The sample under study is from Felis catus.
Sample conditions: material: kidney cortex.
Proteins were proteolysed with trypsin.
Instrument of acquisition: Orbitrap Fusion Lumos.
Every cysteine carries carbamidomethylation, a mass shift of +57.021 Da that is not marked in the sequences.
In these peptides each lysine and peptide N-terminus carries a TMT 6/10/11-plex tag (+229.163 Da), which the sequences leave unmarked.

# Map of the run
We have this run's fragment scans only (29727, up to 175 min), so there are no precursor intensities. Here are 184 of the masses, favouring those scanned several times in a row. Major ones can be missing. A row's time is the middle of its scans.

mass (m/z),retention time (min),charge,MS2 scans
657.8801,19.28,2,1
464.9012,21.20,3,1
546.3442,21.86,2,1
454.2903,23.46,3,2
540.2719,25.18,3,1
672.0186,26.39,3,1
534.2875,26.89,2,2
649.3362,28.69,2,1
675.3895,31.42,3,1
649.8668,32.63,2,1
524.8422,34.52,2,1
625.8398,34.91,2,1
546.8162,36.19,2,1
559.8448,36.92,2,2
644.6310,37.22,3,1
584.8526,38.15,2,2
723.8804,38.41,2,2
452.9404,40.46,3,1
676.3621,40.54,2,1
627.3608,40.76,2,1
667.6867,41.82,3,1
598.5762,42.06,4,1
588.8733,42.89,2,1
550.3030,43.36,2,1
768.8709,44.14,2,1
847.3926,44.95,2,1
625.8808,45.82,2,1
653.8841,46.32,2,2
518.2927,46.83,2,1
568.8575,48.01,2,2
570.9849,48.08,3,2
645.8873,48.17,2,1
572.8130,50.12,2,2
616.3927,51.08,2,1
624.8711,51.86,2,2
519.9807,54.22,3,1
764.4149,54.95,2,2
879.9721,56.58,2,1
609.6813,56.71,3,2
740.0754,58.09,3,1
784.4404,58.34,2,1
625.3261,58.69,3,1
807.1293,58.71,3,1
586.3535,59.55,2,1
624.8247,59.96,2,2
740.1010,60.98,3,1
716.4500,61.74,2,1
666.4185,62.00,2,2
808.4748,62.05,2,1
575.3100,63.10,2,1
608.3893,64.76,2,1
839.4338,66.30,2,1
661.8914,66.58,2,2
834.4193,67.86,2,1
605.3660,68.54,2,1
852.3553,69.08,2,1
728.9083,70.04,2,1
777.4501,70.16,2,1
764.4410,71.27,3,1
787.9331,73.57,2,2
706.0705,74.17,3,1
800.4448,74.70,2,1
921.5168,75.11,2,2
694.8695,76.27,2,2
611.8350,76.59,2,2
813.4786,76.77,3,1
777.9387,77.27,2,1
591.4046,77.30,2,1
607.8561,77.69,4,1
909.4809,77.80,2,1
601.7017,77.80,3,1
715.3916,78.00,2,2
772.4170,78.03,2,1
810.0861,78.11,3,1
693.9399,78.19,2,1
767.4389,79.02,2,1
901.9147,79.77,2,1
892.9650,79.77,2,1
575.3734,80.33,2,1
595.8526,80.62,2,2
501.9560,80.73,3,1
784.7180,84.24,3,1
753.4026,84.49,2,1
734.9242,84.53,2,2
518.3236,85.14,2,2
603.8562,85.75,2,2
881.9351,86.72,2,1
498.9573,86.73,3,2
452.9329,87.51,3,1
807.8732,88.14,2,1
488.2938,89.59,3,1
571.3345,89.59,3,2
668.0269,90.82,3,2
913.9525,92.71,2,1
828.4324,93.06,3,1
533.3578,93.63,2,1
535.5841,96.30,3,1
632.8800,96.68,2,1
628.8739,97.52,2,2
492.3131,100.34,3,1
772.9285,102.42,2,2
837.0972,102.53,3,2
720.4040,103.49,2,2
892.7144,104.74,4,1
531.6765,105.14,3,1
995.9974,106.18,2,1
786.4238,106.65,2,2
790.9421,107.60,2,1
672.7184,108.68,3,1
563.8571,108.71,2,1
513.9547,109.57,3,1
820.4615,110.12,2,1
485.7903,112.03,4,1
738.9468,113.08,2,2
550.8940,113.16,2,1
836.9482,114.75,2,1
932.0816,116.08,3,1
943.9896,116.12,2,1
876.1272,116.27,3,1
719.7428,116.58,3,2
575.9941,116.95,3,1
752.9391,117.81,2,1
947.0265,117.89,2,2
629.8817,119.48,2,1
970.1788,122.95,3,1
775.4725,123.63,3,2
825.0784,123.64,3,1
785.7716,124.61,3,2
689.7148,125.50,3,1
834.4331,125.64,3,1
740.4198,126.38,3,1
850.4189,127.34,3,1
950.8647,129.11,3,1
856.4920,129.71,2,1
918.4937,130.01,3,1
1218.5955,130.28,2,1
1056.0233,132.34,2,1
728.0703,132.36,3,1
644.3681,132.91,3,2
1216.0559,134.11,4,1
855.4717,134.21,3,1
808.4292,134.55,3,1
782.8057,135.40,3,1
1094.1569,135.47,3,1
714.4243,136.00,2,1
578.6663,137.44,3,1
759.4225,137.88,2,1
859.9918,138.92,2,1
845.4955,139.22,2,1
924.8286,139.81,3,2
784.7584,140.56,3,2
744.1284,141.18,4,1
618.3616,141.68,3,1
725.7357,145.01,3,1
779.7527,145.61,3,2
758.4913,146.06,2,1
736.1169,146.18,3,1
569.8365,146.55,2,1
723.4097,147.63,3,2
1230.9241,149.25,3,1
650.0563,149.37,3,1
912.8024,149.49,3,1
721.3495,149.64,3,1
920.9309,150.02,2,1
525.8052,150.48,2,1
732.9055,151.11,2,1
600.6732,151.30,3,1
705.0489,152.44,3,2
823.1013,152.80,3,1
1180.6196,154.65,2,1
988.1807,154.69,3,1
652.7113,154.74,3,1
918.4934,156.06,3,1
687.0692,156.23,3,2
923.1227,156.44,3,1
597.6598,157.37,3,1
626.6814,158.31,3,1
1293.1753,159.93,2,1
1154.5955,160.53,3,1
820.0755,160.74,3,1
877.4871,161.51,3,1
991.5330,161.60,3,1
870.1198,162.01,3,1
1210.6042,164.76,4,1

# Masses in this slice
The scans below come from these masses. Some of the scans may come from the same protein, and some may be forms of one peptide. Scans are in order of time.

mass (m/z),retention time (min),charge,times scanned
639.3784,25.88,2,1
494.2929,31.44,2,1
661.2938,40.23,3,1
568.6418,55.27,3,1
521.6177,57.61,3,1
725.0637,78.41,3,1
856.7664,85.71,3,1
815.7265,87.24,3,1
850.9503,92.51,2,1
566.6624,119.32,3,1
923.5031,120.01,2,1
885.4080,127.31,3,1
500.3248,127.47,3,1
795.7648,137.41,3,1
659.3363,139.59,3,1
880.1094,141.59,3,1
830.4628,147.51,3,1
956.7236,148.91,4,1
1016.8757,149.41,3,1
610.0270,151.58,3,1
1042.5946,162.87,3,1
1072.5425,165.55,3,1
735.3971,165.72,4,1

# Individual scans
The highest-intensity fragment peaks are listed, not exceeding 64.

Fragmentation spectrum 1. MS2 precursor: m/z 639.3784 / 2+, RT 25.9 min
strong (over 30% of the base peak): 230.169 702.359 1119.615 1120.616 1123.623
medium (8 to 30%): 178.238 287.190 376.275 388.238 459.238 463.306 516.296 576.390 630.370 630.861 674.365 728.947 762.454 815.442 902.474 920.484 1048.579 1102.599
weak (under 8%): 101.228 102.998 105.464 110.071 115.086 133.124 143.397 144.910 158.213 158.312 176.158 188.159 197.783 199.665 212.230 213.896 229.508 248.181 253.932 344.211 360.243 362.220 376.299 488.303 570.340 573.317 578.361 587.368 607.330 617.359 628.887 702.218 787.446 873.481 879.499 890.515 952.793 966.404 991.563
Candidate peptides:
1) GTQGELSK (confidence 99%)
Fragment assignments: intact tag 230.169, b5 702.359, parent-18^2 630.370, y1 376.275, y5 762.454, parent-17^2 630.861, y3 576.390, b7 902.474, b3 516.296, y2 463.306, b2 388.238, b6 815.442, b1 287.190, a5 674.365, y6 890.515, a2 360.243, y6-17 873.481, y7 991.563, b4 573.317, a3 488.303, a6 787.446, y4-18^2 344.211

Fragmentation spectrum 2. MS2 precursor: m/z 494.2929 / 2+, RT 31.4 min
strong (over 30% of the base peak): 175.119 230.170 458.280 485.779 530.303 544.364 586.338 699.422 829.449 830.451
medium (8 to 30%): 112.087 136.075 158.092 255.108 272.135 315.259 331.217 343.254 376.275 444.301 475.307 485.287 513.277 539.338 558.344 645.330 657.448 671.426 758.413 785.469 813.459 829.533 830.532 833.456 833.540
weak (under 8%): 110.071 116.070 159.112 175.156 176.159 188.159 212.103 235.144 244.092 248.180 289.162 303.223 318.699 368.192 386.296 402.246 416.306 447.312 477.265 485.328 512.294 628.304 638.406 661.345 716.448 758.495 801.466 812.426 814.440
Candidate peptides:
1) LDGAINR (confidence 45%)
2) LDGALNR (confidence 45%)
These differ only by I and L, which have the same mass.
Fragment assignments under the best match: b2 458.280, y5 530.303, b4 586.338, intact tag 230.170, y1 175.119, b5 699.422, parent-17^2 485.779, y6 645.330, b6 813.459, y2-17 272.135, b1 343.254, a1 315.259, a5 671.426, parent-18^2 485.287, y1-17 158.092, a4 558.344, imm R-17 112.087, y5-17 513.277, a6 785.469, internal DGA 244.092, y3 402.246, y6-17 628.304, y2 289.162

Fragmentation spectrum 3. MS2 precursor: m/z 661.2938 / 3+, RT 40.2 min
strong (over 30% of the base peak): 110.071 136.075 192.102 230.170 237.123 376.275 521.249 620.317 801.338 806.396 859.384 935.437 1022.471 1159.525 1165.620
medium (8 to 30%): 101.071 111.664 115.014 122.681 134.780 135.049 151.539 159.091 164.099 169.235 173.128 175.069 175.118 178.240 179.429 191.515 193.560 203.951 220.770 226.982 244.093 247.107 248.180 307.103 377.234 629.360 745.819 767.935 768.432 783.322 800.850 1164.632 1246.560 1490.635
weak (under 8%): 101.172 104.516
Candidate peptides: no reliable match

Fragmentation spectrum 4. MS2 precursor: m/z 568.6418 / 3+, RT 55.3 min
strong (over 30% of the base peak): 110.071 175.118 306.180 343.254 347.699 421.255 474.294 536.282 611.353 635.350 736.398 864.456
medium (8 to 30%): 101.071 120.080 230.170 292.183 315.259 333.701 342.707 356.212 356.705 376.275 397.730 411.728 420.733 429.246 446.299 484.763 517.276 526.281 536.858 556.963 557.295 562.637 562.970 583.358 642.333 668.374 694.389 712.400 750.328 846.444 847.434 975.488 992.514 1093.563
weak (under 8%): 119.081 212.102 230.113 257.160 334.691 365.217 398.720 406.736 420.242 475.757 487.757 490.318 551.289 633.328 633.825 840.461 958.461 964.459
Candidate peptides:
1) LMHTQQTVDFVR (confidence 99%)
Fragment assignments: b2 474.294, y6 736.398, imm H 110.071, y3 421.255, b3 611.353, y7 864.456, y4 536.282, b1 343.254, y1 175.118, b3^2 306.180, b4-18^2 347.699, y5 635.350, b5-18^2 411.728, parent-17^3 562.970, y7-17 847.434, b4^2 356.705, y8 992.514, intact tag 230.170, a3 583.358, y8-17 975.488, b4 712.400, b5^2 420.733, b4-18 694.389, parent-18^3 562.637, y7-18 846.444, b6^2 484.763, b7-18^2 526.281, imm F 120.080, imm Q 101.071, y9 1093.563, b9^2 642.333, a1 315.259, a2 446.299, internal TQ 230.113, y2-17 257.160, b9-17^2 633.825, b9-18^2 633.328, internal TQ-18 212.102, b5 840.461, y8-18^2 487.757, b6-18^2 475.757

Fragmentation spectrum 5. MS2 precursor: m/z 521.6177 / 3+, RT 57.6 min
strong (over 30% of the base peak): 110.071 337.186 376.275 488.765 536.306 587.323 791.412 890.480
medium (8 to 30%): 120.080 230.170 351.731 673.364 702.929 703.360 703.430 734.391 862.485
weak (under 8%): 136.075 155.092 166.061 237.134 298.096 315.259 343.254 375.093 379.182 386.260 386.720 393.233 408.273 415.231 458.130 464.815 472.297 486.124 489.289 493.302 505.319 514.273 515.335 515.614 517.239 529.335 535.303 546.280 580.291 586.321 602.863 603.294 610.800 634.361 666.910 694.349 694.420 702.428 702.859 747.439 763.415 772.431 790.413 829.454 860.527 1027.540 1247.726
Candidate peptides:
1) IEDFGVHCK (confidence 99%)
Fragment assignments: y2 536.306, b5 791.412, y3^2 337.186, b3 587.323, imm H 110.071, b6 890.480, y6^2 488.765, y1 376.275, y3 673.364, a6 862.485, intact tag 230.170, b4 734.391, imm F 120.080, b2 472.297, b1 343.254, b7^2 514.273, parent-18^3 515.614, y5^2 415.231, y8^2 610.800, internal HC 298.096, a1 315.259, y5 829.454, y4^2 386.720, a5 763.415, b7 1027.540, internal VH 237.134, y7^2 546.280, y4 772.431

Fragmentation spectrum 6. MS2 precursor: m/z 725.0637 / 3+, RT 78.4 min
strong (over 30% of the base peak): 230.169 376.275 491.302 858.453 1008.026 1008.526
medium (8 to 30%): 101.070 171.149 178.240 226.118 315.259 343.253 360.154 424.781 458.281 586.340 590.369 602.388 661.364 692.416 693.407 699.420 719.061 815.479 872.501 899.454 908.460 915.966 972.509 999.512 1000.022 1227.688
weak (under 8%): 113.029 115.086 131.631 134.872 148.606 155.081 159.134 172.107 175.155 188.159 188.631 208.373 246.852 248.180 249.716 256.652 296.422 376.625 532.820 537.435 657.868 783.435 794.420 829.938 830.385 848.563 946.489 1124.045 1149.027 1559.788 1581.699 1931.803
Candidate peptides:
1) LDGALCSYSEKDK (confidence 99%)
Fragment assignments: intact tag 230.169, y1 376.275, y2 491.302, y11^2 858.453, b12^2 899.454, b2 458.281, parent-18^3 719.061, b1 343.253, a1 315.259, b5 699.420, y3^2 424.781, b4 586.340, y6 1227.688, y12^2 915.966, y5^2 532.820, b7 946.489, y7^2 657.868, y3 848.563, y9^2 794.420, y10^2 829.938

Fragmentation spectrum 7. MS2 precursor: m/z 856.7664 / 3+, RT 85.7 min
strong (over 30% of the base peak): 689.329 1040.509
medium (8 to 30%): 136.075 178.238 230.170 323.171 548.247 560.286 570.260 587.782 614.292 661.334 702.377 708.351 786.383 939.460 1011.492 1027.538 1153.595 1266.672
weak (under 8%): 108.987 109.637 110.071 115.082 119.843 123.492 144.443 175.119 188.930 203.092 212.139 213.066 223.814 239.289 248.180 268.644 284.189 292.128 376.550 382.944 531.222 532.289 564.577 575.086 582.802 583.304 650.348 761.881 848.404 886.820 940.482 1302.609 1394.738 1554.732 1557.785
Candidate peptides:
1) DSGAEPPQYQLLTGAQIHEER (confidence 99%)
Fragment assignments: b5 689.329, y9 1040.509, y11 1266.672, y8 939.460, y10 1153.595, b8 1011.492, b4 560.286, internal PPQYQ 614.292, intact tag 230.170, b6 786.383, imm Y 136.075, a5 661.334, internal PPQ 323.171, y4 570.260, b10 1302.609, y16^2 940.482, a4 532.289, y12 1394.738, internal QY 292.128, y13 1557.785, y1 175.119, imm H 110.071

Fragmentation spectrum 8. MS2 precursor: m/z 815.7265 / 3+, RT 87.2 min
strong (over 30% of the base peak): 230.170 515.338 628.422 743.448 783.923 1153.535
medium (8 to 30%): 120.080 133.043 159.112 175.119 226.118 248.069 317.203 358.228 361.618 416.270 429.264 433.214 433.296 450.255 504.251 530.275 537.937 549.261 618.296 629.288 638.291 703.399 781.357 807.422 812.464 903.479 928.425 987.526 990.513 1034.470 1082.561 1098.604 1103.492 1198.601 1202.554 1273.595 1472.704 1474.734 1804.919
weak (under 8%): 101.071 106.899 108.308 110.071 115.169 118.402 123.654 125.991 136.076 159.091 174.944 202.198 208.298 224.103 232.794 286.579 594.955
Candidate peptides:
1) SVVIDCSSSQPQFYNAGSNR (confidence 99%)
Fragment assignments: y10 1153.535, b3 515.338, b5 743.448, b4 628.422, intact tag 230.170, y8 928.425, y7 781.357, internal QP 226.118, b2 416.270, b6 903.479, y5 504.251, b7 990.513, y4 433.214, imm C(cam) 133.043, y6 618.296, y1 175.119, b1 317.203, internal CS 248.069, imm F 120.080, imm Q 101.071, imm Y 136.076

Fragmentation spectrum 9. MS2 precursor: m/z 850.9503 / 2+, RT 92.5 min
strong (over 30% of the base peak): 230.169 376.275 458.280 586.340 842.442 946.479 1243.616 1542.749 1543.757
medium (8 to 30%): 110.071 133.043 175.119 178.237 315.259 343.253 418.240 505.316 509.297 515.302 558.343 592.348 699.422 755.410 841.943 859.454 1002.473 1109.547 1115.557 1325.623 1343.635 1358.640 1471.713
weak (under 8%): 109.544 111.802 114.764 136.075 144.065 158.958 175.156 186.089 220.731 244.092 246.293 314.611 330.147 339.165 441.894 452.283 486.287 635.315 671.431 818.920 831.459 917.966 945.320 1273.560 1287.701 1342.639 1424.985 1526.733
Compared with scan 6, this peptide measures about 472.28 Da lighter. Recurring here: scan 6's b1, b2, b4, b5, b7 and y1. Shifted by that mass: scan 6's y6 to 755.410 (y4 here).
Candidate peptides:
1) LDGALCSYSEK (confidence 99%)
Fragment assignments: intact tag 230.169, b2 458.280, y9 1243.616, y1 376.275, b4 586.340, y5 842.442, b7 946.479, y3 592.348, y6 1002.473, y7 1115.557, y10 1358.640, b1 343.253, parent-18^2 841.943, a1 315.259, b5 699.422, a4 558.343, b6 859.454, b3 515.302, b8 1109.547, y4 755.410, y2 505.316, b10 1325.623, imm C(cam) 133.043, a6 831.459, a5 671.431, internal DGA 244.092, imm Y 136.075

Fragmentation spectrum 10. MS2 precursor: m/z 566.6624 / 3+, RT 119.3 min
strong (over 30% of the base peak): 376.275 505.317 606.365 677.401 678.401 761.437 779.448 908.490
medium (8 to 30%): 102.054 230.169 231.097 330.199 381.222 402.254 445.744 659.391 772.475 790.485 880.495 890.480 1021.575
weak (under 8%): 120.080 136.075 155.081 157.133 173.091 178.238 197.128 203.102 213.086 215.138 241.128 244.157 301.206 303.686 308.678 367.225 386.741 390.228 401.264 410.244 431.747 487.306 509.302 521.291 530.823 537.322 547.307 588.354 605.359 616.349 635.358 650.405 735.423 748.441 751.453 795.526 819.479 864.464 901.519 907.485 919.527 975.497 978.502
Candidate peptides:
1) ATYLTELATEK (confidence 99%)
Fragment assignments: b6 908.490, y3 606.365, y1 376.275, b4 678.401, y4 677.401, b5-18 761.437, y2 505.317, b5 779.448, y4-18 659.391, intact tag 230.169, imm E 102.054, b6-18 890.480, b2 402.254, a6 880.495, y5-18 772.475, y4-18^2 330.199, internal TE 231.097, b7 1021.575, y5 790.485, internal TE-18 213.086, y2-18 487.306, a3 537.322, internal LT-18 197.128, y3-18 588.354, imm Y 136.075, a4 650.405, y6-18 901.519, internal TE-28 203.102, b1 301.206, internal LT 215.138, b3-18 547.307, internal AT 173.091, y3^2 303.686, y5-18^2 386.741, y6 919.527, internal AT-18 155.081, y2-18^2 244.157, a5 751.453

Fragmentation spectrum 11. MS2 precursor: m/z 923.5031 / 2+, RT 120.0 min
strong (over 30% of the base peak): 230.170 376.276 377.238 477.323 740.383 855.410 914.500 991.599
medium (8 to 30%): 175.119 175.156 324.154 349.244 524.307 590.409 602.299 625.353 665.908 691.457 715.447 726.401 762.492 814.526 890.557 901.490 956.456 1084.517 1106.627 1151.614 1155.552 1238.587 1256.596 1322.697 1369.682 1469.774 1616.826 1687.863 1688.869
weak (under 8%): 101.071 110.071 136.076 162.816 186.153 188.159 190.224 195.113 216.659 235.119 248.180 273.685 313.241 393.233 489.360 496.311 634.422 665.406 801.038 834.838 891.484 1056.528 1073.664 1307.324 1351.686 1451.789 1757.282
Candidate peptides:
1) FFTDDTQATLTK (confidence 99%)
Fragment assignments: intact tag 230.170, b5 855.410, y1 376.276, b4 740.383, b1 377.238, y2 477.323, y7 991.599, parent-18^2 914.500, y8 1106.627, a1 349.244, b2 524.307, b7 1084.517, y5 762.492, y3 590.409, y4 691.457, b6 956.456, y10 1322.697, y11 1469.774, b8 1155.552, y6 890.557, b9 1256.596, b9-18 1238.587, b10 1369.682, b3 625.353, a7 1056.528, b10-18 1351.686, imm Q 101.071

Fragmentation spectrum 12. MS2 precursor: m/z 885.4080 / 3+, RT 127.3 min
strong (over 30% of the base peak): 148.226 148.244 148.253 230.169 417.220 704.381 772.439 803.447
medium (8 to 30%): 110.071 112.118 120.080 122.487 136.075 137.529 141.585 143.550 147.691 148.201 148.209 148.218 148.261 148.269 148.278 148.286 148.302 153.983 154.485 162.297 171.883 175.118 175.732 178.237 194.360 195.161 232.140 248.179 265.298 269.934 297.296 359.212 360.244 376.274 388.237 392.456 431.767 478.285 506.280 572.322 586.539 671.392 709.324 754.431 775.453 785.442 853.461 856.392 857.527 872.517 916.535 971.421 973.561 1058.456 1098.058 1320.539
Candidate peptides:
1) EFPTVLGNTM[+15.9949]CTSDFYEGQGR (confidence 99%)
Fragment assignments: b5 803.447, intact tag 230.169, b4 704.381, y4 417.220, y7 856.392, y8 971.421, b2 506.280, a5 775.453, b1 359.212, y9 1058.456, b7 973.561, y6 709.324, b6 916.535, b5-18 785.442, imm Y 136.075, y2 232.140, a2 478.285, imm F 120.080, y1 175.118

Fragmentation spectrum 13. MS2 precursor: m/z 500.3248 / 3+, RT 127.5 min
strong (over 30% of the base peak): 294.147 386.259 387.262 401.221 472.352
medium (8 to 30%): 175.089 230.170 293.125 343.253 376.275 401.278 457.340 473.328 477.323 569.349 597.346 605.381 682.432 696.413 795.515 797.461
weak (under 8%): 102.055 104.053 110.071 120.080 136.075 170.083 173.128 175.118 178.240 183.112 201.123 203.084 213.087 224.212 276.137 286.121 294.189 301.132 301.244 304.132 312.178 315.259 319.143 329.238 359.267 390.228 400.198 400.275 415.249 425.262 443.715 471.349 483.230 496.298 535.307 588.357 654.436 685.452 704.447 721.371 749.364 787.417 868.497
Candidate peptides:
1) LPEILVQTK (confidence 99%)
Fragment assignments: intact tag 230.170, b4 682.432, b3 569.349, y1 376.275, b5 795.515, y2 477.323, y3 605.381, b1 343.253, y4 704.447, a4 654.436, y3-18^2 294.189, y3-17 588.357, imm E 102.055, a1 315.259

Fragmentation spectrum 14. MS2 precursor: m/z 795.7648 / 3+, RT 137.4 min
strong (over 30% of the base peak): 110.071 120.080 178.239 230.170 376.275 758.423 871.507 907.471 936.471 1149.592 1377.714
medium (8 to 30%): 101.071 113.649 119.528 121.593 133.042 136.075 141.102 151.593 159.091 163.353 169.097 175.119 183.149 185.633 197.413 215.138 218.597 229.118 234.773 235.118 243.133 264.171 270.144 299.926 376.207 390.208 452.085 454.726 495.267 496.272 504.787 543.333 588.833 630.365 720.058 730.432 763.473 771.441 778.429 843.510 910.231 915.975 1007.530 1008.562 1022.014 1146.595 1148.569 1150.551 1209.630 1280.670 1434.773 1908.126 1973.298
Candidate peptides:
1) IEASQLHPATTAFCDLLLR (confidence 99%)
Fragment assignments: y12 1377.714, imm H 110.071, b5 758.423, b6 871.507, intact tag 230.170, imm F 120.080, b15^2 936.471, y18^2 1022.014, y10 1209.630, b7-17^2 496.272, b7^2 504.787, y11 1280.670, y1 175.119, internal PAT 270.144, b7 1008.562, b4 630.365, a6 843.510, y8 1007.530, a5 730.432, b3 543.333, b9^2 588.833, y8-18^2 495.267, imm Q 101.071, internal HP 235.118, internal PA 169.097, internal DL 229.118, imm C(cam) 133.042, internal PA-28 141.102

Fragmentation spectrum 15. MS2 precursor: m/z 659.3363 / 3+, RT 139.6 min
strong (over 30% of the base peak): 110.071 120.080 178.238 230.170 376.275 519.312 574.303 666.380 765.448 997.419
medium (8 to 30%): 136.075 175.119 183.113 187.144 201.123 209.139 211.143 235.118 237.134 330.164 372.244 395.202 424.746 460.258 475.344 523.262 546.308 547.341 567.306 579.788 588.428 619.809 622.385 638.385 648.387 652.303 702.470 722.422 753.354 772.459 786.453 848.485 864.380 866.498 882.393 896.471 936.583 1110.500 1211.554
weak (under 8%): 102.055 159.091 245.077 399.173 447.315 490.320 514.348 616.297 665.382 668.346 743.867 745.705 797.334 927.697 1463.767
Candidate peptides:
1) AAFFVTLDETEQGYR (confidence 99%)
Fragment assignments: b4 666.380, b3 519.312, y8 997.419, intact tag 230.170, imm F 120.080, b5 765.448, b6-18 848.485, y6 753.354, y7 882.393, y4 523.262, y10 1211.554, b2 372.244, y5 652.303, y9 1110.500, a4 638.385, b6 866.498, y1 175.119, internal VT-18 183.113, y7-18 864.380, internal VT 201.123, internal TLD 330.164, y3 395.202, imm Y 136.075, internal DE 245.077, imm E 102.055

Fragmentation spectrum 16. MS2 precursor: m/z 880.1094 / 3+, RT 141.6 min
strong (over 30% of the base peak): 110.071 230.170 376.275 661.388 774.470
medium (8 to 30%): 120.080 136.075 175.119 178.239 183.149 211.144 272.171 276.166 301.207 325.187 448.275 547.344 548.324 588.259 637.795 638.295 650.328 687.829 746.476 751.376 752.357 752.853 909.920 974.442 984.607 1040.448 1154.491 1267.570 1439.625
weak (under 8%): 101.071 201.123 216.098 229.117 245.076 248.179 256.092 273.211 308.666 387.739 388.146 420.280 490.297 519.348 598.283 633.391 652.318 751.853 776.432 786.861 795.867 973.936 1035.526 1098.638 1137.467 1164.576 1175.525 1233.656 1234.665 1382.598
Candidate peptides:
1) AFVNLPLNTGDLNCETCTITR (confidence 99%)
Fragment assignments: b4 661.388, b5 774.470, intact tag 230.170, y9 1154.491, y6 751.376, a5 746.476, y8 1040.448, b2 448.275, b3 547.344, b7 984.607, y5 650.328, y12 1439.625, y1 175.119, internal LP-28 183.149, y10 1267.570, imm F 120.080, y2 276.166, b1 301.207, internal NLP 325.187, internal LP 211.144, internal NT 216.098, y11 1382.598, a4 633.391, y9-17 1137.467, y4 490.297, internal NTGD 388.146, internal PLNTGD 598.283, internal DL-28 201.123, a1 273.211, a3 519.348, a2 420.280, internal DL 229.117
Further peaks fit a co-eluting peptide: RDDNNESDVVESLDEVYHTGTFVQIHEMQDLGDK/5 at m/z 879.42, with y1 376.275, y3 548.324, y5 776.432, y7 1035.526, y8 1164.576

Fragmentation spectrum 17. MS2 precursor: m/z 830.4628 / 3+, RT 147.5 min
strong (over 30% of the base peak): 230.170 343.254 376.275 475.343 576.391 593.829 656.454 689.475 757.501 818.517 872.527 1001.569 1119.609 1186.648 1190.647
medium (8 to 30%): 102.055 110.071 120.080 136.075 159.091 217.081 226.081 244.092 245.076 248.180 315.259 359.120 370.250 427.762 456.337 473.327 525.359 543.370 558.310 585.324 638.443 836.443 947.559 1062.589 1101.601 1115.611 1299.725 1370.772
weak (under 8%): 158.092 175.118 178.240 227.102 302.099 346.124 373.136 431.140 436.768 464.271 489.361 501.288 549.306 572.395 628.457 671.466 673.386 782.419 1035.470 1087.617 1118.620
Candidate peptides:
1) LISLTDENALAGN[+0.9840]EELTVK (confidence 99%)
Fragment assignments: y1 376.275, y3 576.391, b6 872.527, b7 1001.569, intact tag 230.170, b4 656.454, b5 757.501, b9 1186.648, y4 689.475, y2 475.343, y8 1119.609, y5 818.517, y9 1190.647, b1 343.254, internal DE 245.076, b2 456.337, b3 543.370, b8 1115.611, y6 947.559, internal TD 217.081, b4-18 638.443, b10 1299.725, imm E 102.055, internal DEN 359.120, a1 315.259, internal EN 244.092, y7 1062.589, b11 1370.772, b3-18 525.359, y8-18 1101.601, internal EN-18 226.081, internal GN[+0.9840]EE 431.140, internal TDE 346.124, internal GN[+0.9840]E 302.099, y4-18 671.466, a4 628.457, internal AGN[+0.9840]E 373.136, a8 1087.617

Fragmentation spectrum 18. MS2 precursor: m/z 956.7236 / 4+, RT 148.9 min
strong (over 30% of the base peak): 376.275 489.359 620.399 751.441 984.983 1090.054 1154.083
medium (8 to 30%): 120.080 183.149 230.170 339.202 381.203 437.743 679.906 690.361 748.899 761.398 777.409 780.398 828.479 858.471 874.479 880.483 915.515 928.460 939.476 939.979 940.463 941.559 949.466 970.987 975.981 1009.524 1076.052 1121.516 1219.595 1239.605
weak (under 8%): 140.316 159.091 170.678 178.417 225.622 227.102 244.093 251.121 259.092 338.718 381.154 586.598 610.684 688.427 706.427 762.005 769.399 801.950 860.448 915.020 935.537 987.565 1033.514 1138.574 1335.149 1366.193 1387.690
Candidate peptides:
1) SSQSAALLGVTDHGPSCAPLQMFTEEEMMIK (confidence 99%)
Fragment assignments: b18^2 984.983, y1 376.275, y2 489.359, b21^2 1154.083, y3 620.399, y4 751.441, b20^2 1090.054, internal PLQ 339.202, b17^2 949.466, intact tag 230.170, b22^2 1219.595, b6 761.398, b14^2 777.409, y5 880.483, b7 874.479, y8 1239.605, y6 1009.524, y13^2 928.460, b17-18^2 940.463, b5 690.361, imm F 120.080, b18-18^2 975.981, b13^2 748.899, b16-18^2 860.448, y7 1138.574, b19^2 1033.514, b24-17^2 1335.149, b8 987.565, internal EE 259.092

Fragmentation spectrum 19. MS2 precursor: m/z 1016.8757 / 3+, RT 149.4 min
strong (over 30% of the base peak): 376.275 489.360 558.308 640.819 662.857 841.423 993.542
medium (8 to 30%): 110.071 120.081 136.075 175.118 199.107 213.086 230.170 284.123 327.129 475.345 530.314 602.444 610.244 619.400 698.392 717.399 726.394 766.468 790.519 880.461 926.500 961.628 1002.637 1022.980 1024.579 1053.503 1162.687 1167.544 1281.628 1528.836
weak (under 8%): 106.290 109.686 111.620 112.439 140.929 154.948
Candidate peptides:
1) DGGVPADPDNIYLTTGASDGISTILK (confidence 90%)
Fragment assignments: b7 841.423, b4 558.308, y1 376.275, y2 489.360, intact tag 230.170, y5 790.519, b10 1167.544, b6 726.394, internal PADPDN 610.244, a4 530.314, internal PDN 327.129, y9 1162.687, b9 1053.503, y3 602.444, imm Y 136.075, internal DP 213.086, internal PAD 284.123

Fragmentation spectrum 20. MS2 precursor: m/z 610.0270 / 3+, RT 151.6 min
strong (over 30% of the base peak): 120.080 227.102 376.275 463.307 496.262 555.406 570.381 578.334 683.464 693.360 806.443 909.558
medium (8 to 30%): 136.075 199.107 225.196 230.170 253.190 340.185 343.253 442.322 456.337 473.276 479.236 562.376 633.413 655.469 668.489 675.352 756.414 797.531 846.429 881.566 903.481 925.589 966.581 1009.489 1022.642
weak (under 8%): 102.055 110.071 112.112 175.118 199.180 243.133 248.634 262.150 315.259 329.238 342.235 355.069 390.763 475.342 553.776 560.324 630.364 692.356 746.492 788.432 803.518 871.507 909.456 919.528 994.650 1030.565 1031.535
Candidate peptides:
1) VILLEQFFLPHSR (confidence 99%)
Fragment assignments: b3 555.406, y4 496.262, imm F 120.080, intact tag 230.170, y6 756.414, b4 668.489, b2 442.322, y7 903.481, b5 797.531, b6 925.589, y4-17 479.236, imm E 102.055, imm H 110.071, y4^2 248.634, b1 329.238, y1 175.118, y8 1031.535, y2 262.150
Further peaks fit a co-eluting peptide: ILNLPELIDDSK/3 at m/z 610.03, with y1 376.275, b2 456.337, y2 463.307, b3 570.381, y3 578.334, b4 683.464, y4 693.360, y5 806.443, b6 909.558, y6 919.528, b7 1022.642

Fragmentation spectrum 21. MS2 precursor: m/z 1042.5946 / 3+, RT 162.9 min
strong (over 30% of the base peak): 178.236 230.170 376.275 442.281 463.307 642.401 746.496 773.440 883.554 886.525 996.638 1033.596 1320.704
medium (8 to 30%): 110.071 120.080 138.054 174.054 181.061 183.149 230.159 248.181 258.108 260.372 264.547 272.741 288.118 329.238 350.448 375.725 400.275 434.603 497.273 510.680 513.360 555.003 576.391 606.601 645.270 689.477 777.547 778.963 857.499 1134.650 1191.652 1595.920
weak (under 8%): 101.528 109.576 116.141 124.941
Candidate peptides:
1) VALEMLFTGEPISAQEALLHGLLSK (confidence 99%)
Fragment assignments: b10 1320.704, y5 746.496, y6 883.554, b6 886.525, intact tag 230.170, b5 773.440, b4 642.401, y2 463.307, b7 1033.596, y6^2 442.281, y1 376.275, y7 996.638, y3 576.391, imm F 120.080, b2 400.275, b1 329.238, b3 513.360, y4 689.477, imm H 110.071, b9 1191.652, y13 1595.920, b8 1134.650, internal PISAQ 497.273, internal QE 258.108, internal TGE 288.118

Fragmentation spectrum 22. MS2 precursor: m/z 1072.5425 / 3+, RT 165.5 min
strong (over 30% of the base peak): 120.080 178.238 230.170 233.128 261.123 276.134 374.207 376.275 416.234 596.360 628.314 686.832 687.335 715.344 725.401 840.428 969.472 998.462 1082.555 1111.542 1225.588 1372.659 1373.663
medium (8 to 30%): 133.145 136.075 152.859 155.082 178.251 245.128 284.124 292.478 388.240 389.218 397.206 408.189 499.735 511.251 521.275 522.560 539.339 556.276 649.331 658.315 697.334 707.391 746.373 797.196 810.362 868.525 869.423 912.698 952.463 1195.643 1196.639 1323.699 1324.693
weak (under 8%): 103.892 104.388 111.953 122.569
Candidate peptides:
1) GEPDSPGELNFPYLFQLLEDEGYK (confidence 99%)
Fragment assignments: y1 376.275, b5 715.344, b4 628.314, b8 998.462, y3 596.360, y5 840.428, y4 725.401, internal PY-28 233.128, internal PYL 374.207, y7 1082.555, internal PY 261.123, y6 969.472, b10 1225.588, b2 416.234, b11 13C 1373.663, intact tag 230.170, b11 1372.659, b9 1111.542, imm F 120.080, internal FQ 276.134, y8 13C 1196.639, internal PGE 284.124, internal FPYL 521.275, y2 539.339, y8 1195.643, b7 869.423, imm Y 136.075, internal LFQ 389.218, b5-18 697.334, internal PYLFQ 649.331, y9 13C 1324.693, internal PGELN 511.251, y9 1323.699, y4-18 707.391, a2 388.240, internal FP 245.128, internal PGELNF 658.315, internal PGEL 397.206, internal FPY 408.189, internal PG 155.082

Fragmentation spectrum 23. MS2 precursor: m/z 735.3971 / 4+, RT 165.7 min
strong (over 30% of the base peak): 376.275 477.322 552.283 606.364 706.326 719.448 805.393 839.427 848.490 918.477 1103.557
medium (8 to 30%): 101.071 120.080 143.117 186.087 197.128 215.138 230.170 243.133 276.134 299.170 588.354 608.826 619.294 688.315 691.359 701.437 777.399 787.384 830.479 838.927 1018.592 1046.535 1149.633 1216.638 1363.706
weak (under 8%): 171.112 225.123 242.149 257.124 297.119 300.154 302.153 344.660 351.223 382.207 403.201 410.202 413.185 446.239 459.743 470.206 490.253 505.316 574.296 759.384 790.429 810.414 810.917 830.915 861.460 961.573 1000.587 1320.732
Candidate peptides:
1) MEESVIQGLFQQGLMGIEIETK (confidence 99%)
Fragment assignments: b5 805.393, y2 477.322, y3 606.364, b6 918.477, y1 376.275, b4 706.326, y4 719.448, y5 848.490, b8 1103.557, b4-18 688.315, y7 1018.592, imm F 120.080, b9 1216.638, b7 1046.535, y3-18 588.354, y4-18 701.437, b5-18 787.384, internal IQG 299.170, a5 777.399, b3 619.294, intact tag 230.170, internal FQ 276.134, y5-18 830.479, internal IE-28 215.138, internal QG 186.087, y8 1149.633, internal IE 243.133, internal GL-28 143.117, b10 1363.706, imm Q 101.071, internal GL 171.112, y4-18^2 351.223, internal GLM 302.153, internal GIE 300.154, internal QGLF 446.239, internal QQ 257.124, b2 490.253, internal IQ 242.149, y6 961.573, y7-18 1000.587, internal IE-18 225.123

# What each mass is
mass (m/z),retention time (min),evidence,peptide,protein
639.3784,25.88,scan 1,GTQGELSK,LDHD
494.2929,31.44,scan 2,LDGAINR (I or L uncertain),PHKA2
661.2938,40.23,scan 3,not assigned,-
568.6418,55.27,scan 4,LMHTQQTVDFVR,MIOX
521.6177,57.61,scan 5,IEDFGVHCK,COPS5
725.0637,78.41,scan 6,LDGALCSYSEKDK,UPP1
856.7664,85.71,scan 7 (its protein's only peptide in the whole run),DSGAEPPQYQLLTGAQIHEER,MTIF3 (rests on one peptide)
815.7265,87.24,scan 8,SVVIDCSSSQPQFYNAGSNR,C17orf75
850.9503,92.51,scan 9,LDGALCSYSEK,UPP1
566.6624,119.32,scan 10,ATYLTELATEK,ACADSB
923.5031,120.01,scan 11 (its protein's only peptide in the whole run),FFTDDTQATLTK,UFL1 (rests on one peptide)
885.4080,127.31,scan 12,EFPTVLGNTM[+15.9949]CTSDFYEGQGR,UPP1
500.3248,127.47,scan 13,LPEILVQTK,LDHD
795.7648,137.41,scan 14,IEASQLHPATTAFCDLLLR,STRA6
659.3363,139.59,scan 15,AAFFVTLDETEQGYR,Carnitine palmitoyltransferase 1A (A0ABI8ASE5)
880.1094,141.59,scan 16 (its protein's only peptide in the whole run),AFVNLPLNTGDLNCETCTITR,TMEM126A (rests on one peptide)
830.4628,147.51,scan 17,LISLTDENALAGN[+0.9840]EELTVK,HSP90B1
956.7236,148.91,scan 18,SSQSAALLGVTDHGPSCAPLQMFTEEEMMIK,ACADSB
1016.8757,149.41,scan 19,DGGVPADPDNIYLTTGASDGISTILK,GPT2
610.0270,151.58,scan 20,VILLEQFFLPHSR,PIPOX
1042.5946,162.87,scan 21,VALEMLFTGEPISAQEALLHGLLSK,ECHDC3
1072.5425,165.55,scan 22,GEPDSPGELNFPYLFQLLEDEGYK,HYI
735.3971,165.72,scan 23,MEESVIQGLFQQGLMGIEIETK,ACADSB

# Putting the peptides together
- Scans 1 and 13: 2 peptides of D-lactate dehydrogenase (cytochrome) (LDHD, A0ABI7W2A6). These scans cover residues 23-30 and 399-407 of its 508 residues.
- Scans 6, 9 and 12: 3 peptides of Uridine phosphorylase 1 (UPP1, A0ABI7XSI2). These scans cover residues 238-271 of its 355 residues.
- Scans 10, 18 and 23: 3 peptides of Short/branched chain specific acyl-CoA dehydrogenase, mitochondrial (ACADSB, A0ABI7X857). These scans cover residues 71-101, 125-146 and 196-206 of its 468 residues.